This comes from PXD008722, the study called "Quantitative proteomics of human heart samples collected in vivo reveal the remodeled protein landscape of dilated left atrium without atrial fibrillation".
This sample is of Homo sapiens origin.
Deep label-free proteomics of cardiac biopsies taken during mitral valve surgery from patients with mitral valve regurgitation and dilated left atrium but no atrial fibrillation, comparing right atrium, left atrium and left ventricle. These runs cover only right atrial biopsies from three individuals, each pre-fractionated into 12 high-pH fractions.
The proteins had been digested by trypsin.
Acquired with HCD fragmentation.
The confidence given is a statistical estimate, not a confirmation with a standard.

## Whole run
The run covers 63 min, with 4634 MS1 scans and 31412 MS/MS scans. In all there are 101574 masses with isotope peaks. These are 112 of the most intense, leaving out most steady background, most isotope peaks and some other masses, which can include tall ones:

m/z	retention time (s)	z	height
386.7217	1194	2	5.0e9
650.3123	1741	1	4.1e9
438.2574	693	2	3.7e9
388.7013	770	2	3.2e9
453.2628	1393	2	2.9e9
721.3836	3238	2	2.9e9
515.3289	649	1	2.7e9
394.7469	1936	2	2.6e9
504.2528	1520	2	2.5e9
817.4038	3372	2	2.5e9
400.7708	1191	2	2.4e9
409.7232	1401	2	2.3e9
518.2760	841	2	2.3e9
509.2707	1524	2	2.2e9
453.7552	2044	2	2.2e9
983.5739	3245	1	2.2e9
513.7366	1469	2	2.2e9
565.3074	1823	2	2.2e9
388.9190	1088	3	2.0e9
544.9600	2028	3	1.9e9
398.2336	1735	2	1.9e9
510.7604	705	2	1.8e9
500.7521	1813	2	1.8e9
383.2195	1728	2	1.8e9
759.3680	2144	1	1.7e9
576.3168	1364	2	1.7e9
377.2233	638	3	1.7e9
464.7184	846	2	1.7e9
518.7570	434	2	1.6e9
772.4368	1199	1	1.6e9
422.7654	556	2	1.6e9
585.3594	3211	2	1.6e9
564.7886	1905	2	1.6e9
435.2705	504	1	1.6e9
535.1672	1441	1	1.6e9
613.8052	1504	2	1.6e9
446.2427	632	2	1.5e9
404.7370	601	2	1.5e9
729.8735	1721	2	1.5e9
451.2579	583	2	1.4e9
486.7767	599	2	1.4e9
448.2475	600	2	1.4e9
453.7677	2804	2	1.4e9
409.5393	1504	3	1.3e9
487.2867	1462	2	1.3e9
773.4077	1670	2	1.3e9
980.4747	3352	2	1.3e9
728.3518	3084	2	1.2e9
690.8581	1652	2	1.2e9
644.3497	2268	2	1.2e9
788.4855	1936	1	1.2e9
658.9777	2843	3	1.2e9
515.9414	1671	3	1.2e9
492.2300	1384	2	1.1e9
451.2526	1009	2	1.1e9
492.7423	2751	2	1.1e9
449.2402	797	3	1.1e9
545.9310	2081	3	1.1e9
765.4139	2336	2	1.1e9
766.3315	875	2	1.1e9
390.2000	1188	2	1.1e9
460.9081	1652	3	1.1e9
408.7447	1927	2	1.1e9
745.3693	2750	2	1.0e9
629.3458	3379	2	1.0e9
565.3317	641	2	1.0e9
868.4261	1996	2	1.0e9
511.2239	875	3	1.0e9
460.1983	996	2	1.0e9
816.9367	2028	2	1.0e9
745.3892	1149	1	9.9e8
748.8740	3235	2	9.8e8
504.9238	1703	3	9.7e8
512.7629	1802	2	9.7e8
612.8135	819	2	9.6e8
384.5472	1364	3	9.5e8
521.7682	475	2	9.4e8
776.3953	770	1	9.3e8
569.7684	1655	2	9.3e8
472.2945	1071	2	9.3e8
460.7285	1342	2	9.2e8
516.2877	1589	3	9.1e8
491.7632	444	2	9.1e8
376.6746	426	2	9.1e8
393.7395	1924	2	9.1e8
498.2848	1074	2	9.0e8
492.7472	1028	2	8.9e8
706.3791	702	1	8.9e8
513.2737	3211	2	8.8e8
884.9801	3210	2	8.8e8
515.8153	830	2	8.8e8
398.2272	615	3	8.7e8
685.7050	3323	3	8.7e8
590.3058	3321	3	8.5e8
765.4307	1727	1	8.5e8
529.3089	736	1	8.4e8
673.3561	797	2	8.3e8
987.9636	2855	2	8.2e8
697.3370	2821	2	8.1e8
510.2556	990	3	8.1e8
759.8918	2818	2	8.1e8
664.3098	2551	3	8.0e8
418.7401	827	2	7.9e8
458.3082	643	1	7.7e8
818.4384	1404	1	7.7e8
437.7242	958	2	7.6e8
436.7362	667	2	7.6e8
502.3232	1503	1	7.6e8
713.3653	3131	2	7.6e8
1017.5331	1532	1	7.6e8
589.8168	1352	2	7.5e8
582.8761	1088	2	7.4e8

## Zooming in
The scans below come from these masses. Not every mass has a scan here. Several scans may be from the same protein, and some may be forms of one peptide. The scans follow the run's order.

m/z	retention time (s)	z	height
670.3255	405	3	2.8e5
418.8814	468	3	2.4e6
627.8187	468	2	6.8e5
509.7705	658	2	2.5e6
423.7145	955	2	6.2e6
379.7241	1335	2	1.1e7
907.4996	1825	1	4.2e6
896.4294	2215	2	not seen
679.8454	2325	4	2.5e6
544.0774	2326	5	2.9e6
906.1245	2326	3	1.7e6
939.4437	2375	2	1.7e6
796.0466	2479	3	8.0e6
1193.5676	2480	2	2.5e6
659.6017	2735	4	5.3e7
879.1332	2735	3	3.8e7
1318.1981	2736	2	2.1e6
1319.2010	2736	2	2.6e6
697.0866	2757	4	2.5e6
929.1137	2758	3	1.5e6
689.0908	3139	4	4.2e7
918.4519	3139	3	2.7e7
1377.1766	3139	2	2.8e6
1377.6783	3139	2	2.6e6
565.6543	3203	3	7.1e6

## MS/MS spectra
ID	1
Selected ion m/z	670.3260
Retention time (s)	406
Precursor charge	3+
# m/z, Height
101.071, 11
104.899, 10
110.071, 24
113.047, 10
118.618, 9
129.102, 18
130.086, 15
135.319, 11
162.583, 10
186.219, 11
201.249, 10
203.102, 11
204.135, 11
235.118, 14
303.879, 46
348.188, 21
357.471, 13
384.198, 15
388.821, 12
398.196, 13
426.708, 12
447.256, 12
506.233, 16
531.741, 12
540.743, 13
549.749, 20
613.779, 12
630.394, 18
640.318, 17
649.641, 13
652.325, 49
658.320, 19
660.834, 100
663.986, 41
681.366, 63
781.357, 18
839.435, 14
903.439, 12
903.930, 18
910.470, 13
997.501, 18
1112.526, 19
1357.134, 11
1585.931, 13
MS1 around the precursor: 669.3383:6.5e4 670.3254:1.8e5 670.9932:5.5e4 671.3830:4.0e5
Ranked matches:
* TTANRNHTDSAGTPHVSGGK isolated at M+1: high, 99%
Assigned peaks: y2 = 204.135, y4 = 348.188, y5 = 447.256, y7 = 681.366, y9 = 839.435, y10 = 910.470, y11 = 997.501, y12 = 1112.526, y18²⁺ = 903.439, b2 = 203.102, b6 = 658.320, b7²⁺ = 398.196, b9²⁺ = 506.233, b10²⁺ = 549.749, b12²⁺ = 613.779, b15²⁺ = 781.357, y1-H2O = 129.102, y1-NH3 = 130.086, b6-H2O = 640.318, b10-H2O²⁺ = 540.743, parent-H2O³⁺ = 663.986, PH internal = 235.118, imm H = 110.071

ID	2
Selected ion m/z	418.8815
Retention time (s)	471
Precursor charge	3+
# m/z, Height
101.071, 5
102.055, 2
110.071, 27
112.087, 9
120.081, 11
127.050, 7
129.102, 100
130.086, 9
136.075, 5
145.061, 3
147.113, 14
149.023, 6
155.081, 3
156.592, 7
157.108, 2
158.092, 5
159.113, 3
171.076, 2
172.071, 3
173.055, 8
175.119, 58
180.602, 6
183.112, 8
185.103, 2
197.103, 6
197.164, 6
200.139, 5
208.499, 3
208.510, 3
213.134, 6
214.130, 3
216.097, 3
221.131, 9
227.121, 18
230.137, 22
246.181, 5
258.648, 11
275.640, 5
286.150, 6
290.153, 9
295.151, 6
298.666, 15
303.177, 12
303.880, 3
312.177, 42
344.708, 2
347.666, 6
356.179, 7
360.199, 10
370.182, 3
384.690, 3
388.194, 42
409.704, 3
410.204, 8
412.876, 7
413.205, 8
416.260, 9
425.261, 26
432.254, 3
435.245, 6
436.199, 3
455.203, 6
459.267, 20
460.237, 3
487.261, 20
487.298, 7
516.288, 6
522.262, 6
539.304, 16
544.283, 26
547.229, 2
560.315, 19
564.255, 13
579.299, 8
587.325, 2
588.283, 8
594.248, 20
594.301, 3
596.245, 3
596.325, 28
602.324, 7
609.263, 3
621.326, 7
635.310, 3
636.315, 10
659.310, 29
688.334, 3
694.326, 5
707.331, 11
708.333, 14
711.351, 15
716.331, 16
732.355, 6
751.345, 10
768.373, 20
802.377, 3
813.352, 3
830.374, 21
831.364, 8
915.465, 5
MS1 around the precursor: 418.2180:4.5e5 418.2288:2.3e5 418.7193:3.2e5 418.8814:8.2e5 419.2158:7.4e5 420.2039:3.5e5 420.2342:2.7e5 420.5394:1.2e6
Ranked matches:
* GRSSVGN(deam)GNLHR: high, 99%
Assigned peaks: y1 = 175.119, y2 = 312.177, y2²⁺ = 156.592, y3 = 425.261, y3²⁺ = 213.134, y4 = 539.304, y5 = 596.325, y5²⁺ = 298.666, y6 = 711.351, y6²⁺ = 356.179, y7 = 768.373, y7²⁺ = 384.690, b2 = 214.130, b4 = 388.194, b5 = 487.261, b6 = 544.283, b7 = 659.310, b8 = 716.331, b9 = 830.374, y1-H2O = 157.108, y1-NH3 = 158.092, y2-NH3 = 295.151, y5-NH3 = 579.299, y5-NH3²⁺ = 290.153, y6-NH3 = 694.326, y6-NH3²⁺ = 347.666, y7-NH3 = 751.345, b2-NH3 = 197.103, b4-H2O = 370.182, b9-NH3 = 813.352, a4 = 360.199, a5 = 459.267, a6 = 516.288, a8 = 688.334, a9 = 802.377, parent-H2O³⁺ = 412.876, parent-NH3³⁺ = 413.205, GN(deam)-CO internal = 145.061, GN internal = 172.071, GN(deam) internal = 173.055, imm H = 110.071, imm R-NH3 = 112.087

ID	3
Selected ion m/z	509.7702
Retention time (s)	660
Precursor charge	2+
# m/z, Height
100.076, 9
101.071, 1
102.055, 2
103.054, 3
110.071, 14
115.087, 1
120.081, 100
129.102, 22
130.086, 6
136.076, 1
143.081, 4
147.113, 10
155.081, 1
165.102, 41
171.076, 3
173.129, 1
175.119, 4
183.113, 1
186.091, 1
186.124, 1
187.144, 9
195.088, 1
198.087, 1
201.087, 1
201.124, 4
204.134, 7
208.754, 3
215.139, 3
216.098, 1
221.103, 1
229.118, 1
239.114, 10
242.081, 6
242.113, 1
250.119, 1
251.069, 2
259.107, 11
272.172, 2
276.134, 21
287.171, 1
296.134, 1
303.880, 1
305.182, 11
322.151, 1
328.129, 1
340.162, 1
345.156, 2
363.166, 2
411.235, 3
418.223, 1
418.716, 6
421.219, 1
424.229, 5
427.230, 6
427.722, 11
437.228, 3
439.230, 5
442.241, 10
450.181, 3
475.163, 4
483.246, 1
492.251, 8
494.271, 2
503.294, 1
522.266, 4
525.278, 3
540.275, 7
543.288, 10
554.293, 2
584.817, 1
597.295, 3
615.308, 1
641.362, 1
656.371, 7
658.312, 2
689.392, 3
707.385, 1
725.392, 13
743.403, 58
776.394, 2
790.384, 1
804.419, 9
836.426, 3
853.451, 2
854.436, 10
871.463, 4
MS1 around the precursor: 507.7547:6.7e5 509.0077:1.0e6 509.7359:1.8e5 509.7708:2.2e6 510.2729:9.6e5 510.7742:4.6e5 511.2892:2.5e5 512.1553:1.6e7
Ranked matches:
* FQSLTHTGK: high, 99%
Assigned peaks: y1 = 147.113, y2 = 204.134, y3 = 305.182, y4 = 442.241, y5 = 543.288, y6 = 656.371, y7 = 743.403, y8 = 871.463, b2 = 276.134, b3 = 363.166, y1-H2O = 129.102, y1-NH3 = 130.086, y2-H2O = 186.124, y3-H2O = 287.171, y4-H2O = 424.229, y5-H2O = 525.278, y7-H2O = 725.392, y8-H2O = 853.451, y8-NH3 = 854.436, y8-H2O²⁺ = 427.230, y8-NH3²⁺ = 427.722, b2-NH3 = 259.107, b3-H2O = 345.156, SL-CO internal = 173.129, SL-H2O internal = 183.113, LT-CO internal = 187.144, QS-H2O internal = 198.087, SL internal = 201.124, LT internal = 215.139, QS internal = 216.098, TH-H2O internal = 221.103, TH internal = 239.114, HTG internal = 296.134, THT-H2O internal = 322.151, THT internal = 340.162, SLTH internal = 439.230, imm Q = 101.071, imm H = 110.071, imm F = 120.081

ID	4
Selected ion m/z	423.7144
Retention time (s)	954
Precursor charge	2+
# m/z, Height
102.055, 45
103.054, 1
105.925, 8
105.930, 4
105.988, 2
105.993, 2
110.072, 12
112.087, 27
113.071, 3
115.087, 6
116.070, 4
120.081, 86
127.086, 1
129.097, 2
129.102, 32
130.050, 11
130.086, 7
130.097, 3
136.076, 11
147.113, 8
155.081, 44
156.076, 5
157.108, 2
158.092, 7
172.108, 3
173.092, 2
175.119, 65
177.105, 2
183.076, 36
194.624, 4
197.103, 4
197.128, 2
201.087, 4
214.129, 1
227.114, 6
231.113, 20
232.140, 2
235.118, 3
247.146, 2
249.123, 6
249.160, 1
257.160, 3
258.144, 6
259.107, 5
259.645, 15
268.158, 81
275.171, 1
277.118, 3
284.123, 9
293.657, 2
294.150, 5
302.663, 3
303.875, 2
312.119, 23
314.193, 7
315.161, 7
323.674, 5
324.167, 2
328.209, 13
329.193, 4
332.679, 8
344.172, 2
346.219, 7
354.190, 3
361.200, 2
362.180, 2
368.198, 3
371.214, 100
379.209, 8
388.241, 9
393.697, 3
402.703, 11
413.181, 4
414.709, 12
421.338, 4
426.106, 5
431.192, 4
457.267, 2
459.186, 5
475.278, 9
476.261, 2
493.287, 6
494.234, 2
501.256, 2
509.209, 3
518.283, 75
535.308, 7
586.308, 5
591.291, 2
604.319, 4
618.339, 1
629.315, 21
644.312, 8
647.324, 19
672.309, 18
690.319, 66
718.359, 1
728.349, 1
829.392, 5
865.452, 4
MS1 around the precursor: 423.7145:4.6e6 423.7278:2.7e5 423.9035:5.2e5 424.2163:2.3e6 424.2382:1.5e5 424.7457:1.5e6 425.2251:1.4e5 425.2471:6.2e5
Ranked matches:
* (pyro)-QAEFGRR: fairly high, 95%
Assigned peaks: y1 = 175.119, y3 = 388.241, y4 = 535.308, y4²⁺ = 268.158, y5²⁺ = 332.679, y6²⁺ = 368.198, b2 = 183.076, b3 = 312.119, b4 = 459.186, b6 = 672.309, y1-H2O = 157.108, y1-NH3 = 158.092, y2-NH3 = 314.193, y3-NH3 = 371.214, y4-NH3 = 518.283, y4-NH3²⁺ = 259.645, y5-NH3 = 647.324, y5-H2O²⁺ = 323.674, y5-NH3²⁺ = 324.167, y6-NH3 = 718.359, a2 = 155.081, a3 = 284.123, a4 = 431.192, a6 = 644.312, parent-H2O²⁺ = 414.709, AE-CO internal = 173.092, AE internal = 201.087, GR internal = 214.129, EF-CO internal = 249.123, EF-H2O internal = 259.107, EF internal = 277.118, FGR internal = 361.200, imm E = 102.055, imm R-NH3 = 112.087, imm F = 120.081

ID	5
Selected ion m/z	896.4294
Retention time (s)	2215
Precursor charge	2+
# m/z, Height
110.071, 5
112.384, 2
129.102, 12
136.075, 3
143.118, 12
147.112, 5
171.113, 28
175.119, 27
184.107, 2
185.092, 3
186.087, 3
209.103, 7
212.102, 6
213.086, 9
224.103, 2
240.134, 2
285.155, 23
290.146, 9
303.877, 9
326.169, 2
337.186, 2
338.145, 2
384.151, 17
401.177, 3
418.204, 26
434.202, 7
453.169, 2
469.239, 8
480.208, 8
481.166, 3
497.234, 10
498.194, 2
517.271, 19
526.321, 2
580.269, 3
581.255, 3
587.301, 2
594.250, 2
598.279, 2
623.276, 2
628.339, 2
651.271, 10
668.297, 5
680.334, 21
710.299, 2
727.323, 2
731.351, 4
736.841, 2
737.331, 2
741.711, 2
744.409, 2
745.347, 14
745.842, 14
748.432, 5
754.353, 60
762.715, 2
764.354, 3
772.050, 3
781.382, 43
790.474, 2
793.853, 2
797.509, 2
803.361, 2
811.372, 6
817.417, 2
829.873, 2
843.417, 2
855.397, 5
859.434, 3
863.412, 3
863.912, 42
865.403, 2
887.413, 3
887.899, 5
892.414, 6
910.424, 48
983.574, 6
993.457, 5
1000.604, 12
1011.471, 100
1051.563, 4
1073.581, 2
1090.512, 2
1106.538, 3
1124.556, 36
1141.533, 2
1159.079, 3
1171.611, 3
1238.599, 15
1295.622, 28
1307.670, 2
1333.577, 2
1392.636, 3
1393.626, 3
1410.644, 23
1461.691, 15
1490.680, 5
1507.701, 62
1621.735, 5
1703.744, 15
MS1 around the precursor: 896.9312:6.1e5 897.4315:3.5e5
Ranked matches:
* VANPS(fo)GNLTETYVQDR: fairly high, 90%
Assigned peaks: y1 = 175.119, y2 = 290.146, y3 = 418.204, y4 = 517.271, y5 = 680.334, y7 = 910.424, y9 = 1124.556, y10 = 1238.599, y11 = 1295.622, y12 = 1410.644, y13 = 1507.701, y13²⁺ = 754.353, y14 = 1621.735, y14²⁺ = 811.372, b2 = 171.113, b3 = 285.155, b5 = 497.234, b7 = 668.297, b8 = 781.382, b10 = 1011.471, y3-NH3 = 401.177, y7-H2O = 892.414, y9-H2O = 1106.538, y12-H2O = 1392.636, y12-NH3 = 1393.626, y13-NH3 = 1490.680, y13-H2O²⁺ = 745.347, y13-NH3²⁺ = 745.842, b5-NH3 = 480.208, b7-NH3 = 651.271, b8-NH3 = 764.354, b9-NH3 = 865.403, b10-H2O = 993.457, a2 = 143.118, a5 = 469.239, NP-CO internal = 184.107, PS(fo)-CO internal = 185.092, AN internal = 186.087, NP internal = 212.102, PS(fo) internal = 213.086, NPS(fo)G internal = 384.151, PS(fo)GNLT internal = 598.279, imm Y = 136.075

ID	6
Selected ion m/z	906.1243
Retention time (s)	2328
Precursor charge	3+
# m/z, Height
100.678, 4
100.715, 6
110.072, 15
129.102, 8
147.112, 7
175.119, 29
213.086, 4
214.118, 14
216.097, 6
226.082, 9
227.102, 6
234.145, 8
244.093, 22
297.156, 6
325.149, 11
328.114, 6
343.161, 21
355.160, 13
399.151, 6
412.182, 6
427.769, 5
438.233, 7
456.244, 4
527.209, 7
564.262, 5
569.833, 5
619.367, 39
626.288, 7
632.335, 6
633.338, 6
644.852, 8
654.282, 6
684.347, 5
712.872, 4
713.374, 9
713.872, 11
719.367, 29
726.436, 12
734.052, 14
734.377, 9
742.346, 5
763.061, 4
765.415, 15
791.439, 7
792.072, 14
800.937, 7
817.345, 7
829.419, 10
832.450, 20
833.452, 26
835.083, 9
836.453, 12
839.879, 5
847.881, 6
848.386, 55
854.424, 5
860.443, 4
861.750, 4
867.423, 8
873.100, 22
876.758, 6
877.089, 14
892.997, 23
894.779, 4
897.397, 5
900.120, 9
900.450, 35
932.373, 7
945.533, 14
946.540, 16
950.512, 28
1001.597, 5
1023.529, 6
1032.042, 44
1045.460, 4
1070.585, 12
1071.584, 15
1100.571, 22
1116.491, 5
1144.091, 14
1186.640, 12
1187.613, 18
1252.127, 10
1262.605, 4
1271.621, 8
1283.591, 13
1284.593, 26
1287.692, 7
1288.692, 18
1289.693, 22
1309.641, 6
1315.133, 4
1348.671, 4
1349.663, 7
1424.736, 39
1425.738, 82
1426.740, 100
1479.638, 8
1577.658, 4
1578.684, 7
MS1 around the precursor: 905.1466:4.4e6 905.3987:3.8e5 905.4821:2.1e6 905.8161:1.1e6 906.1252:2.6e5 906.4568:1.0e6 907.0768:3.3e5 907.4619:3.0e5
Ranked matches:
* VNESSHYDLAFTDVHFKPGQIRR: high, 99%
Assigned peaks: y1 = 175.119, y6 = 726.436, y7²⁺ = 427.769, y8 = 1001.597, y9²⁺ = 569.833, y10²⁺ = 619.367, y13²⁺ = 800.937, y14²⁺ = 836.453, y15²⁺ = 892.997, y16²⁺ = 950.512, y17²⁺ = 1032.042, y18²⁺ = 1100.571, y19²⁺ = 1144.091, y20²⁺ = 1187.613, y20³⁺ = 792.072, y21²⁺ = 1252.127, y21³⁺ = 835.083, y22³⁺ = 873.100, b2 = 214.118, b3 = 343.161, b6 = 654.282, b7 = 817.345, b8 = 932.373, b9 = 1045.460, b10 = 1116.491, b13 = 1479.638, b22²⁺ = 1271.621, y17-NH3²⁺ = 1023.529, b3-H2O = 325.149, b4-H2O = 412.182, a6 = 626.288, parent-H2O³⁺ = 900.120, parent-NH3³⁺ = 900.450, imm H = 110.072

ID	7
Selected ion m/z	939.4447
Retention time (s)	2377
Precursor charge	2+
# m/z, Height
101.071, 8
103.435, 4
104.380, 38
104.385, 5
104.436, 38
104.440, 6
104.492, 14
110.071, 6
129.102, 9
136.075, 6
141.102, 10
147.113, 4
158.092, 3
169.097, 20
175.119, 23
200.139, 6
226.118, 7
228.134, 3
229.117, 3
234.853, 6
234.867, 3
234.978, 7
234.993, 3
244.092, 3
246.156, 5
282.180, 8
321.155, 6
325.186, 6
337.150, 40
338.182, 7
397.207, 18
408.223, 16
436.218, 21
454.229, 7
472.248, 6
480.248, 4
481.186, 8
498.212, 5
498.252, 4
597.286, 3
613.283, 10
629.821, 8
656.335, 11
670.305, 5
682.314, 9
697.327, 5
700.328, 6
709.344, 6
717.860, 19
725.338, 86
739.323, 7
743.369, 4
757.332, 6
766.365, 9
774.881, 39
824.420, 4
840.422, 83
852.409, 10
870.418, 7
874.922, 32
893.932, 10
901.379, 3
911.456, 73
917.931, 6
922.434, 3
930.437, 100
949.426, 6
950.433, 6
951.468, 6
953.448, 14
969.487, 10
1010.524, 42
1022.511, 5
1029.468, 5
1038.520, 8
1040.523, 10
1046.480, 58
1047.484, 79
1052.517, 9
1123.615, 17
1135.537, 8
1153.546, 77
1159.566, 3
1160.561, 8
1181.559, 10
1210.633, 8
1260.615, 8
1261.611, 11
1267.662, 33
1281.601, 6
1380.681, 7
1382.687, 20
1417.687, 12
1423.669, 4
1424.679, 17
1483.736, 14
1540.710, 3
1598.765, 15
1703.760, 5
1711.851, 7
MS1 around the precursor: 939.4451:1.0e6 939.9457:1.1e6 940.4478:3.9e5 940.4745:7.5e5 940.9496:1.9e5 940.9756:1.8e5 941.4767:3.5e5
Ranked matches:
* EAENPREVLDQVC(cam)YR: high, 99%
Assigned peaks: y1 = 175.119, y2 = 338.182, y3 = 498.212, y4 = 597.286, y5 = 725.338, y7 = 953.448, y8 = 1052.517, y9 = 1181.559, y11²⁺ = 717.860, y12²⁺ = 774.881, y14²⁺ = 874.922, b6 = 697.327, b9 = 1038.520, b10 = 1153.546, b11 = 1281.601, b12 = 1380.681, b13 = 1540.710, b14 = 1703.760, y1-NH3 = 158.092, y2-NH3 = 321.155, y3-NH3 = 481.186, y11-NH3 = 1417.687, y11-NH3²⁺ = 709.344, y12-NH3²⁺ = 766.365, b10-H2O = 1135.537, a9 = 1010.524, parent-H2O²⁺ = 930.437, imm Q = 101.071, imm Y = 136.075

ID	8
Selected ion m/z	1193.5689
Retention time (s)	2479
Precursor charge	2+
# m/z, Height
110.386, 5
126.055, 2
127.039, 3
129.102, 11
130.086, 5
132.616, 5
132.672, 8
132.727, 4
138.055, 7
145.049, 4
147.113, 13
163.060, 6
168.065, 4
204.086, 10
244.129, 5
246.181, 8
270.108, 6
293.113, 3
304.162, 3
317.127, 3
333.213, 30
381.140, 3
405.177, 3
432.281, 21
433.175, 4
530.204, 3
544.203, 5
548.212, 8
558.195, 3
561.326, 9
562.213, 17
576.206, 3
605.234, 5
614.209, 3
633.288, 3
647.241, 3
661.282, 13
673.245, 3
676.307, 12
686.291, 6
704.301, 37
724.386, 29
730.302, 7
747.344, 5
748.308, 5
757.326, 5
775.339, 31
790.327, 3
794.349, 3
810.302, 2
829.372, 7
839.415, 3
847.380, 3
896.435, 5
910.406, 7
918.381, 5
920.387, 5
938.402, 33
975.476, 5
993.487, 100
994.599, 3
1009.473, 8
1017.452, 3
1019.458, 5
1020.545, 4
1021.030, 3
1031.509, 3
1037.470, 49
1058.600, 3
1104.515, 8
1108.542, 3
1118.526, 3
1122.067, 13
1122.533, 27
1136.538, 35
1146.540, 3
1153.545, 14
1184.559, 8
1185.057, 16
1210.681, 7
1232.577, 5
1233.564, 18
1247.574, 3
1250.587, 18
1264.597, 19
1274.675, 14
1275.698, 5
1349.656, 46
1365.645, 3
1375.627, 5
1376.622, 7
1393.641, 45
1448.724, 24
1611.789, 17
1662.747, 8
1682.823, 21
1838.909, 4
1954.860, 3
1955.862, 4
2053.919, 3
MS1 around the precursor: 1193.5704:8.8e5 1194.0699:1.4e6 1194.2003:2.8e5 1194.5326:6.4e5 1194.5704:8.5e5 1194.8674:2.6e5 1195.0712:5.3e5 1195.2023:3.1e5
Ranked matches:
* KDGSC(cam)GVAYVVQEPGDYEVSVK: high, 99%
Assigned peaks: y1 = 147.113, y2 = 246.181, y3 = 333.213, y4 = 432.281, y5 = 561.326, y6 = 724.386, y7 = 839.415, y8 = 896.435, y9 = 993.487, y10 = 1122.533, y11 = 1250.587, y12 = 1349.656, y13 = 1448.724, y14 = 1611.789, y15 = 1682.823, y17 = 1838.909, b2 = 244.129, b5 = 548.212, b6 = 605.234, b7 = 704.301, b8 = 775.339, b9 = 938.402, b10 = 1037.470, b11 = 1136.538, b12 = 1264.597, b13 = 1393.641, b16 = 1662.747, b18 = 1954.860, b19 = 2053.919, y1-H2O = 129.102, y1-NH3 = 130.086, y9-H2O = 975.476, y10-H2O = 1104.515, y11-H2O = 1232.577, y11-NH3 = 1233.564, b5-H2O = 530.204, b7-H2O = 686.291, b8-H2O = 757.326, b9-H2O = 920.387, b10-H2O = 1019.458, b11-H2O = 1118.526, b12-NH3 = 1247.574, b13-H2O = 1375.627, b13-NH3 = 1376.622, a7 = 676.307, a8 = 747.344, a9 = 910.406, a10 = 1009.473, a11 = 1108.542, a13 = 1365.645, parent-H2O²⁺ = 1184.559, parent-NH3²⁺ = 1185.057, PGD internal = 270.108, YE internal = 293.113, C(cam)GV internal = 317.127, PGDY internal = 433.175, PGDYE internal = 562.213, PGDYEV internal = 661.282, b18 iso1 = 1955.862

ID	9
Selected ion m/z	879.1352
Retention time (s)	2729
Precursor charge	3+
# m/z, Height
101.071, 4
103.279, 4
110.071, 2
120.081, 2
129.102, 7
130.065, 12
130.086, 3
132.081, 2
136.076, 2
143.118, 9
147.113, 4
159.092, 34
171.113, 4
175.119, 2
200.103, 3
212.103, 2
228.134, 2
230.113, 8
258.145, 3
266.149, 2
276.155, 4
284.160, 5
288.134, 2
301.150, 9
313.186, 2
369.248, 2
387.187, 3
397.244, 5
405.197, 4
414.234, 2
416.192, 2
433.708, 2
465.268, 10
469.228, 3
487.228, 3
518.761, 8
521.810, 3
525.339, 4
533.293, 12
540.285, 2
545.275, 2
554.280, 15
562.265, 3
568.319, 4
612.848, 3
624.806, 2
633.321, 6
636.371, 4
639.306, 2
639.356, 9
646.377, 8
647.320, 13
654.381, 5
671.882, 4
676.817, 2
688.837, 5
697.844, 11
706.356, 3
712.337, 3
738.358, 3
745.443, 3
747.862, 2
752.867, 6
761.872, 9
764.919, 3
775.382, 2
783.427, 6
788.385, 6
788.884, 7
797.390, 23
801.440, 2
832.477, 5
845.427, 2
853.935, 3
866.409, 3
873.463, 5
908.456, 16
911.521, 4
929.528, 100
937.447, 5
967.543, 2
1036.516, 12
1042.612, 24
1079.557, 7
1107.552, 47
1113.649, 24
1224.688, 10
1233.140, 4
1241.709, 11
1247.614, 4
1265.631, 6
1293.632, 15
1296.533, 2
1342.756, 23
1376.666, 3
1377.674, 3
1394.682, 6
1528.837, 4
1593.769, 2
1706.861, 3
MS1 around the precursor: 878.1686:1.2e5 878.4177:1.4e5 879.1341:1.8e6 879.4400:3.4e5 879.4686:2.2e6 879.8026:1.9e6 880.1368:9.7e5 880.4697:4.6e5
Ranked matches:
* AVGPSRAPGDQAWTQALPSVIKEEK: high, 99%
Assigned peaks: y1 = 147.113, y2 = 276.155, y3 = 405.197, y4 = 533.293, y5 = 646.377, y6 = 745.443, y7 = 832.477, y8 = 929.528, y8²⁺ = 465.268, y9 = 1042.612, y9²⁺ = 521.810, y10 = 1113.649, y11 = 1241.709, y12 = 1342.756, y12²⁺ = 671.882, y13 = 1528.837, y13²⁺ = 764.919, y23²⁺ = 1233.140, b2 = 171.113, b3 = 228.134, b6 = 568.319, b7 = 639.356, b10 = 908.456, b11 = 1036.516, b11²⁺ = 518.761, b12 = 1107.552, b12²⁺ = 554.280, b13 = 1293.632, b13²⁺ = 647.320, b14 = 1394.682, b14²⁺ = 697.844, b15²⁺ = 761.872, b16 = 1593.769, b16²⁺ = 797.390, b17 = 1706.861, b17²⁺ = 853.935, y1-H2O = 129.102, y1-NH3 = 130.086, y2-H2O = 258.145, y3-H2O = 387.187, y8-H2O = 911.521, y11-NH3 = 1224.688, y11-NH3²⁺ = 612.848, b12-H2O²⁺ = 545.275, b14-H2O = 1376.666, b14-H2O²⁺ = 688.837, b15-H2O²⁺ = 752.867, b16-H2O²⁺ = 788.385, b16-NH3²⁺ = 788.884, b17-NH3²⁺ = 845.427, a2 = 143.118, a12 = 1079.557, a13 = 1265.631, parent-NH3³⁺ = 873.463, QA internal = 200.103, TQ-H2O internal = 212.103, TQ internal = 230.113, PSV-H2O internal = 266.149, PSV internal = 284.160, WT internal = 288.134, TQA internal = 301.150, QAL internal = 313.186, LPSV internal = 397.244, TQAL internal = 414.234, WTQ internal = 416.192, QAWT internal = 487.228, PSVIK internal = 525.339, PSVIKE internal = 654.381, imm Q = 101.071, imm W = 159.092, b14-H2O iso1 = 1377.674

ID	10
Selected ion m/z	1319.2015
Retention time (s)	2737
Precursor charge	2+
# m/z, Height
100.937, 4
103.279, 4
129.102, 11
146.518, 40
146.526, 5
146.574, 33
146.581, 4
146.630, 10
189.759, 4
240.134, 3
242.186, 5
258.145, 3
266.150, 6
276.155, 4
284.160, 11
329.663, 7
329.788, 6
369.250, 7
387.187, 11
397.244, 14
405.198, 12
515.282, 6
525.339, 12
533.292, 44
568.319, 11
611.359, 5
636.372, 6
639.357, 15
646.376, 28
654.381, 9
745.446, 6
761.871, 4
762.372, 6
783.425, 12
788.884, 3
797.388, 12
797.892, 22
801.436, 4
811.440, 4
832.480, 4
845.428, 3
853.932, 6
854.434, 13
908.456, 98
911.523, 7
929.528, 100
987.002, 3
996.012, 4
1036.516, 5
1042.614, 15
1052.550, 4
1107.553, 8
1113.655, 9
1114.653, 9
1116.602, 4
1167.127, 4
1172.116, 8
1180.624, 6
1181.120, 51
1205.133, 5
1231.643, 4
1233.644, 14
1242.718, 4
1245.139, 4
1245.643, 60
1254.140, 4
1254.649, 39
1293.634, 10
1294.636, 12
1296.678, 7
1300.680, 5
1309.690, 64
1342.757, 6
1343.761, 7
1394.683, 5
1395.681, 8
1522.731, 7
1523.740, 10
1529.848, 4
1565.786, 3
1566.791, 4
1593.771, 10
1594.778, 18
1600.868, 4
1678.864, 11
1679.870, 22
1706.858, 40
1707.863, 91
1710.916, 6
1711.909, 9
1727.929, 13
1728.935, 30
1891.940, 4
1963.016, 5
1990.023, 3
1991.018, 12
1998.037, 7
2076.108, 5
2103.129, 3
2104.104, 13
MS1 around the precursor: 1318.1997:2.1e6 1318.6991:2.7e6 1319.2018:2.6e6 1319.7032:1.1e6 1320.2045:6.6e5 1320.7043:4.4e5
Ranked matches:
* AVGPSRAPGDQAWTQALPSVIKEEK isolated at M+2: fairly high, 95%
Assigned peaks: y2 = 276.155, y3 = 405.198, y4 = 533.292, y5 = 646.376, y6 = 745.446, y7 = 832.480, y8 = 929.528, y9 = 1042.614, y10 = 1113.655, y12 = 1342.757, y15 = 1727.929, b6 = 568.319, b7 = 639.357, b10 = 908.456, b11 = 1036.516, b12 = 1107.553, b13 = 1293.634, b14 = 1394.683, b15 = 1522.731, b15²⁺ = 761.871, b16 = 1593.771, b16²⁺ = 797.388, b17 = 1706.858, b17²⁺ = 853.932, b20 = 1990.023, b23²⁺ = 1180.624, b24²⁺ = 1245.139, y1-H2O = 129.102, y2-H2O = 258.145, y3-H2O = 387.187, y4-H2O = 515.282, y8-H2O = 911.523, y15-NH3 = 1710.916, b16-NH3²⁺ = 788.884, b20-NH3²⁺ = 987.002, b23-NH3²⁺ = 1172.116, a7 = 611.359, a16 = 1565.786, a17 = 1678.864, parent-NH3²⁺ = 1309.690, IK internal = 242.186, PSV-H2O internal = 266.150, PSV internal = 284.160, LPSV internal = 397.244, PSVIK internal = 525.339, PSVIKE internal = 654.381, b15²⁺ iso1 = 762.372, b16²⁺ iso1 = 797.892, b17²⁺ iso1 = 854.434, y10 iso1 = 1114.653, b23²⁺ iso1 = 1181.120, b24²⁺ iso1 = 1245.643, b13 iso1 = 1294.636, y12 iso1 = 1343.761, b14 iso1 = 1395.681, b15 iso1 = 1523.740, a16 iso1 = 1566.791, b16 iso1 = 1594.778, a17 iso1 = 1679.870, b17 iso1 = 1707.863, y15-NH3 iso1 = 1711.909, y15 iso1 = 1728.935, b20 iso1 = 1991.018

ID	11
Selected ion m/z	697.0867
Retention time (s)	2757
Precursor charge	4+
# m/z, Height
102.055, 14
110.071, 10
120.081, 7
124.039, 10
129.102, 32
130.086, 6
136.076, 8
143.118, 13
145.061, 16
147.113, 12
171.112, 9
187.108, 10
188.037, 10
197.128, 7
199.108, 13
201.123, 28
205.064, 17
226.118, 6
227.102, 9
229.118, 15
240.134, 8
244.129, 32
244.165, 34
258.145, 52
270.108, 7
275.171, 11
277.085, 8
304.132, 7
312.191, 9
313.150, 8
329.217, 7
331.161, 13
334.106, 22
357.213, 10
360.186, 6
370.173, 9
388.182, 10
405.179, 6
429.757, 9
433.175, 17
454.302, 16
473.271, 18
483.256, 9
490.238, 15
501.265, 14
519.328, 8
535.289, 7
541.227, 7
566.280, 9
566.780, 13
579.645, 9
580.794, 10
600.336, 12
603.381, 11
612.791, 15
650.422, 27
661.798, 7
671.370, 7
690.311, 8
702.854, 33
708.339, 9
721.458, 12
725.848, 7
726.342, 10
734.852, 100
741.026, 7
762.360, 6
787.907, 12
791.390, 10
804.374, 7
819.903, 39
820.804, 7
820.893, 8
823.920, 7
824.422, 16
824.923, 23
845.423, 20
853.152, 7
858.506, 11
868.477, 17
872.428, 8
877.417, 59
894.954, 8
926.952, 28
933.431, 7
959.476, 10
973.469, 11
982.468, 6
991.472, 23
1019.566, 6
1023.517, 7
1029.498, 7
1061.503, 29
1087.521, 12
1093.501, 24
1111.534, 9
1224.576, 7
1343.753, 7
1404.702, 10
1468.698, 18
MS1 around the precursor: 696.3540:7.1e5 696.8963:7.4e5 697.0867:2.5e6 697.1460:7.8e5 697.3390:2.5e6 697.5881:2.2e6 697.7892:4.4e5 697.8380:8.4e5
Ranked matches:
* SGVSGIVGM(ox)EVDGLPFHNTHAEM(ox)IQK: high, 99%
Assigned peaks: y1 = 147.113, y2 = 275.171, y4 = 535.289, y7 = 872.428, y8 = 973.469, y9 = 1087.521, y10 = 1224.576, y10²⁺ = 612.791, y12 = 1468.698, y12²⁺ = 734.852, y12³⁺ = 490.238, y13²⁺ = 791.390, y14²⁺ = 819.903, y15²⁺ = 877.417, y16²⁺ = 926.952, y17²⁺ = 991.472, y19²⁺ = 1093.501, y20³⁺ = 762.360, b2 = 145.061, b3 = 244.129, b4 = 331.161, b5 = 388.182, b6 = 501.265, b7 = 600.336, b10 = 933.431, b21²⁺ = 1061.503, y1-H2O = 129.102, y1-NH3 = 130.086, y2-NH3 = 258.145, y6-CH4SO = 671.370, y9-CH4SO = 1023.517, y10-CH4SO²⁺ = 580.794, y12-CH4SO = 1404.702, y12-CH4SO²⁺ = 702.854, y12-H2O²⁺ = 725.848, y12-NH3²⁺ = 726.342, y14-CH4SO²⁺ = 787.907, y15-CH4SO²⁺ = 845.423, y16-CH4SO²⁺ = 894.954, y17-CH4SO²⁺ = 959.476, y17-H2O²⁺ = 982.468, b3-H2O = 226.118, b4-H2O = 313.150, b5-H2O = 370.173, b6-H2O = 483.256, a5 = 360.186, a6 = 473.271, GI-CO internal = 143.118, GI internal = 171.112, VS internal = 187.108, EV-CO internal = 201.123, GM(ox) internal = 205.064, EV internal = 229.118, M(ox)E internal = 277.085, VGM(ox) internal = 304.132, GM(ox)E internal = 334.106, VSGI internal = 357.213, VGM(ox)E internal = 433.175, imm E = 102.055, imm H = 110.071, imm F = 120.081

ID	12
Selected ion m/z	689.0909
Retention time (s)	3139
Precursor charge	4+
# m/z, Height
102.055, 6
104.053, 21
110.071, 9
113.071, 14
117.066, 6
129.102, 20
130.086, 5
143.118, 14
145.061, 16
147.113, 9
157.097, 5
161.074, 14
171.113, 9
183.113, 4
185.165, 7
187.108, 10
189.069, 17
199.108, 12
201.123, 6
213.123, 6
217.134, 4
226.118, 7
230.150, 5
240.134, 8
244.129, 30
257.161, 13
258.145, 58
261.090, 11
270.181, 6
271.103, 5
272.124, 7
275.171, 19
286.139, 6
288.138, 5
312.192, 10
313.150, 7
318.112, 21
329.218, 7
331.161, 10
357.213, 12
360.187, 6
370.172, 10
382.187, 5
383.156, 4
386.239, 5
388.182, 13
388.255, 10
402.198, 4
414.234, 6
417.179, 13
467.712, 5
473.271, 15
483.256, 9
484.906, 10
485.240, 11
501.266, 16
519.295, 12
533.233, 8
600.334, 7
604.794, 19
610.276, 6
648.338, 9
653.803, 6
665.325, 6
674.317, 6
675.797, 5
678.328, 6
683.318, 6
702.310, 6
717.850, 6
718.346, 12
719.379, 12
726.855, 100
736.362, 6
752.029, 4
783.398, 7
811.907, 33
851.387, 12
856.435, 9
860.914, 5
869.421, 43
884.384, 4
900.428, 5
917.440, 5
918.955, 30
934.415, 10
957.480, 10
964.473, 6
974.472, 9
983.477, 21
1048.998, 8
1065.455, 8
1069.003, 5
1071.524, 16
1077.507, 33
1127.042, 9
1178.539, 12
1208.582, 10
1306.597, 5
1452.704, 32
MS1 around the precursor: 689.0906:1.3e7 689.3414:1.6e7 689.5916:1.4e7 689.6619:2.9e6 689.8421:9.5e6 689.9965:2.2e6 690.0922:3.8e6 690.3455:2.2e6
Relative to scan 11, this peptide measures about 31.98 Da lighter. Recurring here: scan 11's b2, b3, b4, b5, b6, b7, y1 and y2. Moved by the same mass, divided by the ion's charge: that scan's y19²⁺ to 1077.507.
Ranked matches:
* SGVSGIVGMEVDGLPFHNTHAEMIQK: high, 99%
Assigned peaks: y1 = 147.113, y2 = 275.171, y3 = 388.255, y4 = 519.295, y5 = 648.338, y6 = 719.379, y6²⁺ = 360.187, y7 = 856.435, y8 = 957.480, y9 = 1071.524, y10 = 1208.582, y10²⁺ = 604.794, y11²⁺ = 678.328, y12 = 1452.704, y12²⁺ = 726.855, y12³⁺ = 484.906, y13²⁺ = 783.398, y14²⁺ = 811.907, y15²⁺ = 869.421, y16²⁺ = 918.955, y17²⁺ = 983.477, y18²⁺ = 1048.998, y19²⁺ = 1077.507, y20²⁺ = 1127.042, b2 = 145.061, b3 = 244.129, b4 = 331.161, b5 = 388.182, b6 = 501.266, b7 = 600.334, b10 = 917.440, y1-H2O = 129.102, y1-NH3 = 130.086, y2-H2O = 257.161, y2-NH3 = 258.145, y12-H2O²⁺ = 717.850, y12-NH3²⁺ = 718.346, y15-NH3²⁺ = 860.914, y17-H2O²⁺ = 974.472, y19-NH3²⁺ = 1069.003, b3-H2O = 226.118, b4-H2O = 313.150, b5-H2O = 370.172, b6-H2O = 483.256, a2 = 117.066, a6 = 473.271, GI-CO internal = 143.118, GV internal = 157.097, GM-CO internal = 161.074, GI internal = 171.113, VS internal = 187.108, GM internal = 189.069, ME internal = 261.090, GIV internal = 270.181, VDG internal = 272.124, DGL internal = 286.139, VGM internal = 288.138, GME internal = 318.112, VSGI internal = 357.213, PFH internal = 382.187, VGME internal = 417.179, imm E = 102.055, imm M = 104.053, imm H = 110.071, y12³⁺ iso1 = 485.240

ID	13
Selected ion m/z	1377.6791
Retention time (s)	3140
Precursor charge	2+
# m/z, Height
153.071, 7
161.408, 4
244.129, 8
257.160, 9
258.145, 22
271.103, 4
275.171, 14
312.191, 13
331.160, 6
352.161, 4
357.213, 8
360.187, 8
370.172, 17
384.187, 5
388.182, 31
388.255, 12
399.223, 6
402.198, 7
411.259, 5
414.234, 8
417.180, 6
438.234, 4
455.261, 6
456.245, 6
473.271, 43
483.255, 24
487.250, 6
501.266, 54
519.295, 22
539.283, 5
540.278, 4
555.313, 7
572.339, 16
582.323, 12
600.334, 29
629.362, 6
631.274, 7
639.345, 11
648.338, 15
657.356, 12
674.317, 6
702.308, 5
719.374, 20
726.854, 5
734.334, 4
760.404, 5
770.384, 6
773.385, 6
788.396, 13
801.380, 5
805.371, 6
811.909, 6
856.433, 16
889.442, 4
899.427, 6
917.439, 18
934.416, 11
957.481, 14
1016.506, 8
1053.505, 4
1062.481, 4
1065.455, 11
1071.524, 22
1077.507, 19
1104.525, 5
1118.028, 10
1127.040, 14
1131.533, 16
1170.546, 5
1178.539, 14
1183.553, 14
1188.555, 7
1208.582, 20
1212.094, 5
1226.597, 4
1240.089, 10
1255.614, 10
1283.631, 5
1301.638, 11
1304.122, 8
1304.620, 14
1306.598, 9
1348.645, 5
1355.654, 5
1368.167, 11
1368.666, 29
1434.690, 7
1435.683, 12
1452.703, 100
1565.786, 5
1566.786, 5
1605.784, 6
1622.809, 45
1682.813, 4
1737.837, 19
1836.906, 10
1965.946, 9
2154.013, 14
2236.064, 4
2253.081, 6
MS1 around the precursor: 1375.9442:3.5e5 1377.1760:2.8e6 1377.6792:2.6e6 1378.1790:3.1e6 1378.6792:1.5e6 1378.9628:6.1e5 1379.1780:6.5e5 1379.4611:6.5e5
Ranked matches:
* SGVSGIVGMEVDGLPFHNTHAEMIQK isolated at M+1: high, 99%
Assigned peaks: y2 = 275.171, y3 = 388.255, y4 = 519.295, y5 = 648.338, y6 = 719.374, y7 = 856.433, y8 = 957.481, y9 = 1071.524, y10 = 1208.582, y11 = 1355.654, y12 = 1452.703, y13 = 1565.786, y14 = 1622.809, y14²⁺ = 811.909, y15 = 1737.837, y16 = 1836.906, y17 = 1965.946, y19 = 2154.013, y19²⁺ = 1077.507, y20 = 2253.081, y20²⁺ = 1127.040, y22²⁺ = 1212.094, y23²⁺ = 1255.614, b3 = 244.129, b4 = 331.160, b5 = 388.182, b6 = 501.266, b7 = 600.334, b8 = 657.356, b9 = 788.396, b10 = 917.439, b11 = 1016.506, b12 = 1131.533, b13 = 1188.555, b14 = 1301.638, b17 = 1682.813, b21²⁺ = 1053.505, b22²⁺ = 1118.028, b23²⁺ = 1183.553, b24²⁺ = 1240.089, b25²⁺ = 1304.122, y2-H2O = 257.160, y2-NH3 = 258.145, y12-H2O = 1434.690, y12-NH3 = 1435.683, y14-NH3 = 1605.784, y20-NH3 = 2236.064, b5-H2O = 370.172, b6-H2O = 483.255, b7-H2O = 582.323, b8-H2O = 639.345, b9-H2O = 770.384, b10-H2O = 899.427, b13-H2O = 1170.546, b14-H2O = 1283.631, a5 = 360.187, a6 = 473.271, a7 = 572.339, a8 = 629.362, a9 = 760.404, a10 = 889.442, parent-H2O²⁺ = 1368.167, parent-NH3²⁺ = 1368.666, VSGI internal = 357.213, VGME internal = 417.180, PFHNTH internal = 734.334, b25²⁺ iso1 = 1304.620, y13 iso1 = 1566.786

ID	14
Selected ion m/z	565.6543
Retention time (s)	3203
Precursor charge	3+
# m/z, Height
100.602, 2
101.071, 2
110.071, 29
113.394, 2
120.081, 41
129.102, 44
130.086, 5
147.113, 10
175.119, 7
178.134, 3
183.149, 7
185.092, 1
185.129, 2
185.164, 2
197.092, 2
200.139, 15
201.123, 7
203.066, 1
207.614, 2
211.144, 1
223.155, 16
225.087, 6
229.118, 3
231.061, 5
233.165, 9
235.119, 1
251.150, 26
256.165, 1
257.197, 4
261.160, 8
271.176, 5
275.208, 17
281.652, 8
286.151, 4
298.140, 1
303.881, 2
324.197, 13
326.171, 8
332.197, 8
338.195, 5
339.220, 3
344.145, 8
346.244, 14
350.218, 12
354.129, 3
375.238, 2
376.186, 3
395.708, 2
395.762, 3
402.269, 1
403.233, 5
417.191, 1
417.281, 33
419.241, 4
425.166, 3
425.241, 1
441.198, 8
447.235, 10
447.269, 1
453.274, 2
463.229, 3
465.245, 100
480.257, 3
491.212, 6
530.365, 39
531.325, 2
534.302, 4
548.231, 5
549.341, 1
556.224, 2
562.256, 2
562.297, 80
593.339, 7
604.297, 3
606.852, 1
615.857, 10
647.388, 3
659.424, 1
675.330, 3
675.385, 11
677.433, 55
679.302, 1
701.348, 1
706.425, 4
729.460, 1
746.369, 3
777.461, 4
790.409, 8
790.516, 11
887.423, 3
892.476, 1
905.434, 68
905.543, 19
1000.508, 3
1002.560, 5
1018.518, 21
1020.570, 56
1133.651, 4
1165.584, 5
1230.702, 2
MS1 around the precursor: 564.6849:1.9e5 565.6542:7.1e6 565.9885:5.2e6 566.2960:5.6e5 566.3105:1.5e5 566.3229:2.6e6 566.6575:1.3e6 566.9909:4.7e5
Ranked matches:
* HLVDPIDDLFLAAKK: high, 99%
Assigned peaks: y1 = 147.113, y2 = 275.208, y3 = 346.244, y4 = 417.281, y5 = 530.365, y6 = 677.433, y6²⁺ = 339.220, y7 = 790.516, y7²⁺ = 395.762, y8 = 905.543, y8²⁺ = 453.274, y9 = 1020.570, y10 = 1133.651, y11 = 1230.702, y11²⁺ = 615.857, b2 = 251.150, b3 = 350.218, b4 = 465.245, b5 = 562.297, b5²⁺ = 281.652, b6 = 675.385, b6²⁺ = 338.195, b7 = 790.409, b7²⁺ = 395.708, b8 = 905.434, b9 = 1018.518, b10 = 1165.584, y1-H2O = 129.102, y1-NH3 = 130.086, y2-H2O = 257.197, y9-H2O = 1002.560, y11-H2O²⁺ = 606.852, b4-H2O = 447.235, b8-H2O = 887.423, b9-H2O = 1000.508, a2 = 223.155, a5 = 534.302, a6 = 647.388, PI-CO internal = 183.149, LA internal = 185.129, AK internal = 200.139, ID-CO internal = 201.123, DD-CO internal = 203.066, PI internal = 211.144, ID internal = 229.118, DD internal = 231.061, LF-CO internal = 233.165, LAA internal = 256.165, LF internal = 261.160, AAK internal = 271.176, DPI internal = 326.171, FLA internal = 332.197, IDD internal = 344.145, DLF internal = 376.186, FLAA internal = 403.233, LVDP internal = 425.241, DPID internal = 441.198, DDLF internal = 491.212, PIDDLF internal = 701.348, imm H = 110.071, imm F = 120.081

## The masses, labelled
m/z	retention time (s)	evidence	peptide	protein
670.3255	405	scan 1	TTANRNHTDSAGTPHVSGGK isolated at M+1	KIAA1217
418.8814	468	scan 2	GRSSVGN(deam)GNLHR	PKP2
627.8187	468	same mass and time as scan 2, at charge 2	GRSSVGN(deam)GNLHR	PKP2
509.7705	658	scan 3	FQSLTHTGK	KIAA1217
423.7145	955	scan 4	(pyro)-QAEFGRR	AHCYL1 (or a close relative)
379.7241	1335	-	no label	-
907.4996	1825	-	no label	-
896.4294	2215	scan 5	VANPS(fo)GNLTETYVQDR	FLNA
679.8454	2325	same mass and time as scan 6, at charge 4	VNESSHYDLAFTDVHFKPGQIRR	TPP2
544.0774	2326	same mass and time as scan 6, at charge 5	VNESSHYDLAFTDVHFKPGQIRR	TPP2
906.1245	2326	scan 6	VNESSHYDLAFTDVHFKPGQIRR	TPP2
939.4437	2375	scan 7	EAENPREVLDQVC(cam)YR	SF3A1
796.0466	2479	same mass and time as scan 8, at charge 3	KDGSC(cam)GVAYVVQEPGDYEVSVK	FLNA
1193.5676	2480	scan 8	KDGSC(cam)GVAYVVQEPGDYEVSVK	FLNA
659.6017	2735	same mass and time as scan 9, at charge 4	AVGPSRAPGDQAWTQALPSVIKEEK	DGLUCY
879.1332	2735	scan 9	AVGPSRAPGDQAWTQALPSVIKEEK	DGLUCY
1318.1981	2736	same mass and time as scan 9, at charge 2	AVGPSRAPGDQAWTQALPSVIKEEK	DGLUCY
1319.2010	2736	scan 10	AVGPSRAPGDQAWTQALPSVIKEEK isolated at M+2	DGLUCY
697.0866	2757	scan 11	SGVSGIVGM(ox)EVDGLPFHNTHAEM(ox)IQK	DGLUCY
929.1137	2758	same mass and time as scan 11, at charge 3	SGVSGIVGM(ox)EVDGLPFHNTHAEM(ox)IQK	DGLUCY
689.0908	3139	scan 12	SGVSGIVGMEVDGLPFHNTHAEMIQK	DGLUCY
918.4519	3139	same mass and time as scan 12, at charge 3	SGVSGIVGMEVDGLPFHNTHAEMIQK	DGLUCY
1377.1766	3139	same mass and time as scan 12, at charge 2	SGVSGIVGMEVDGLPFHNTHAEMIQK	DGLUCY
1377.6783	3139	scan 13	SGVSGIVGMEVDGLPFHNTHAEMIQK isolated at M+1	DGLUCY
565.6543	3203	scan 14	HLVDPIDDLFLAAKK	DGLUCY

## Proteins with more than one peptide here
- Scans 1 and 3: 2 peptides of Sickle tail protein homolog (KIAA1217, Q5T5P2). These scans cover residues 601-620 and 1864-1872 of its 1943 residues.
- Scans 5 and 8: 2 peptides of Filamin-A (FLNA, P21333). These scans cover residues 1297-1312 and 2289-2310 of its 2647 residues.
- Scans 9, 10, 11, 12, 13 and 14: 3 peptides of D-glutamate cyclase, mitochondrial (DGLUCY, Q7Z3D6). These scans cover residues 455-469, 546-570 and 582-607 of its 616 residues.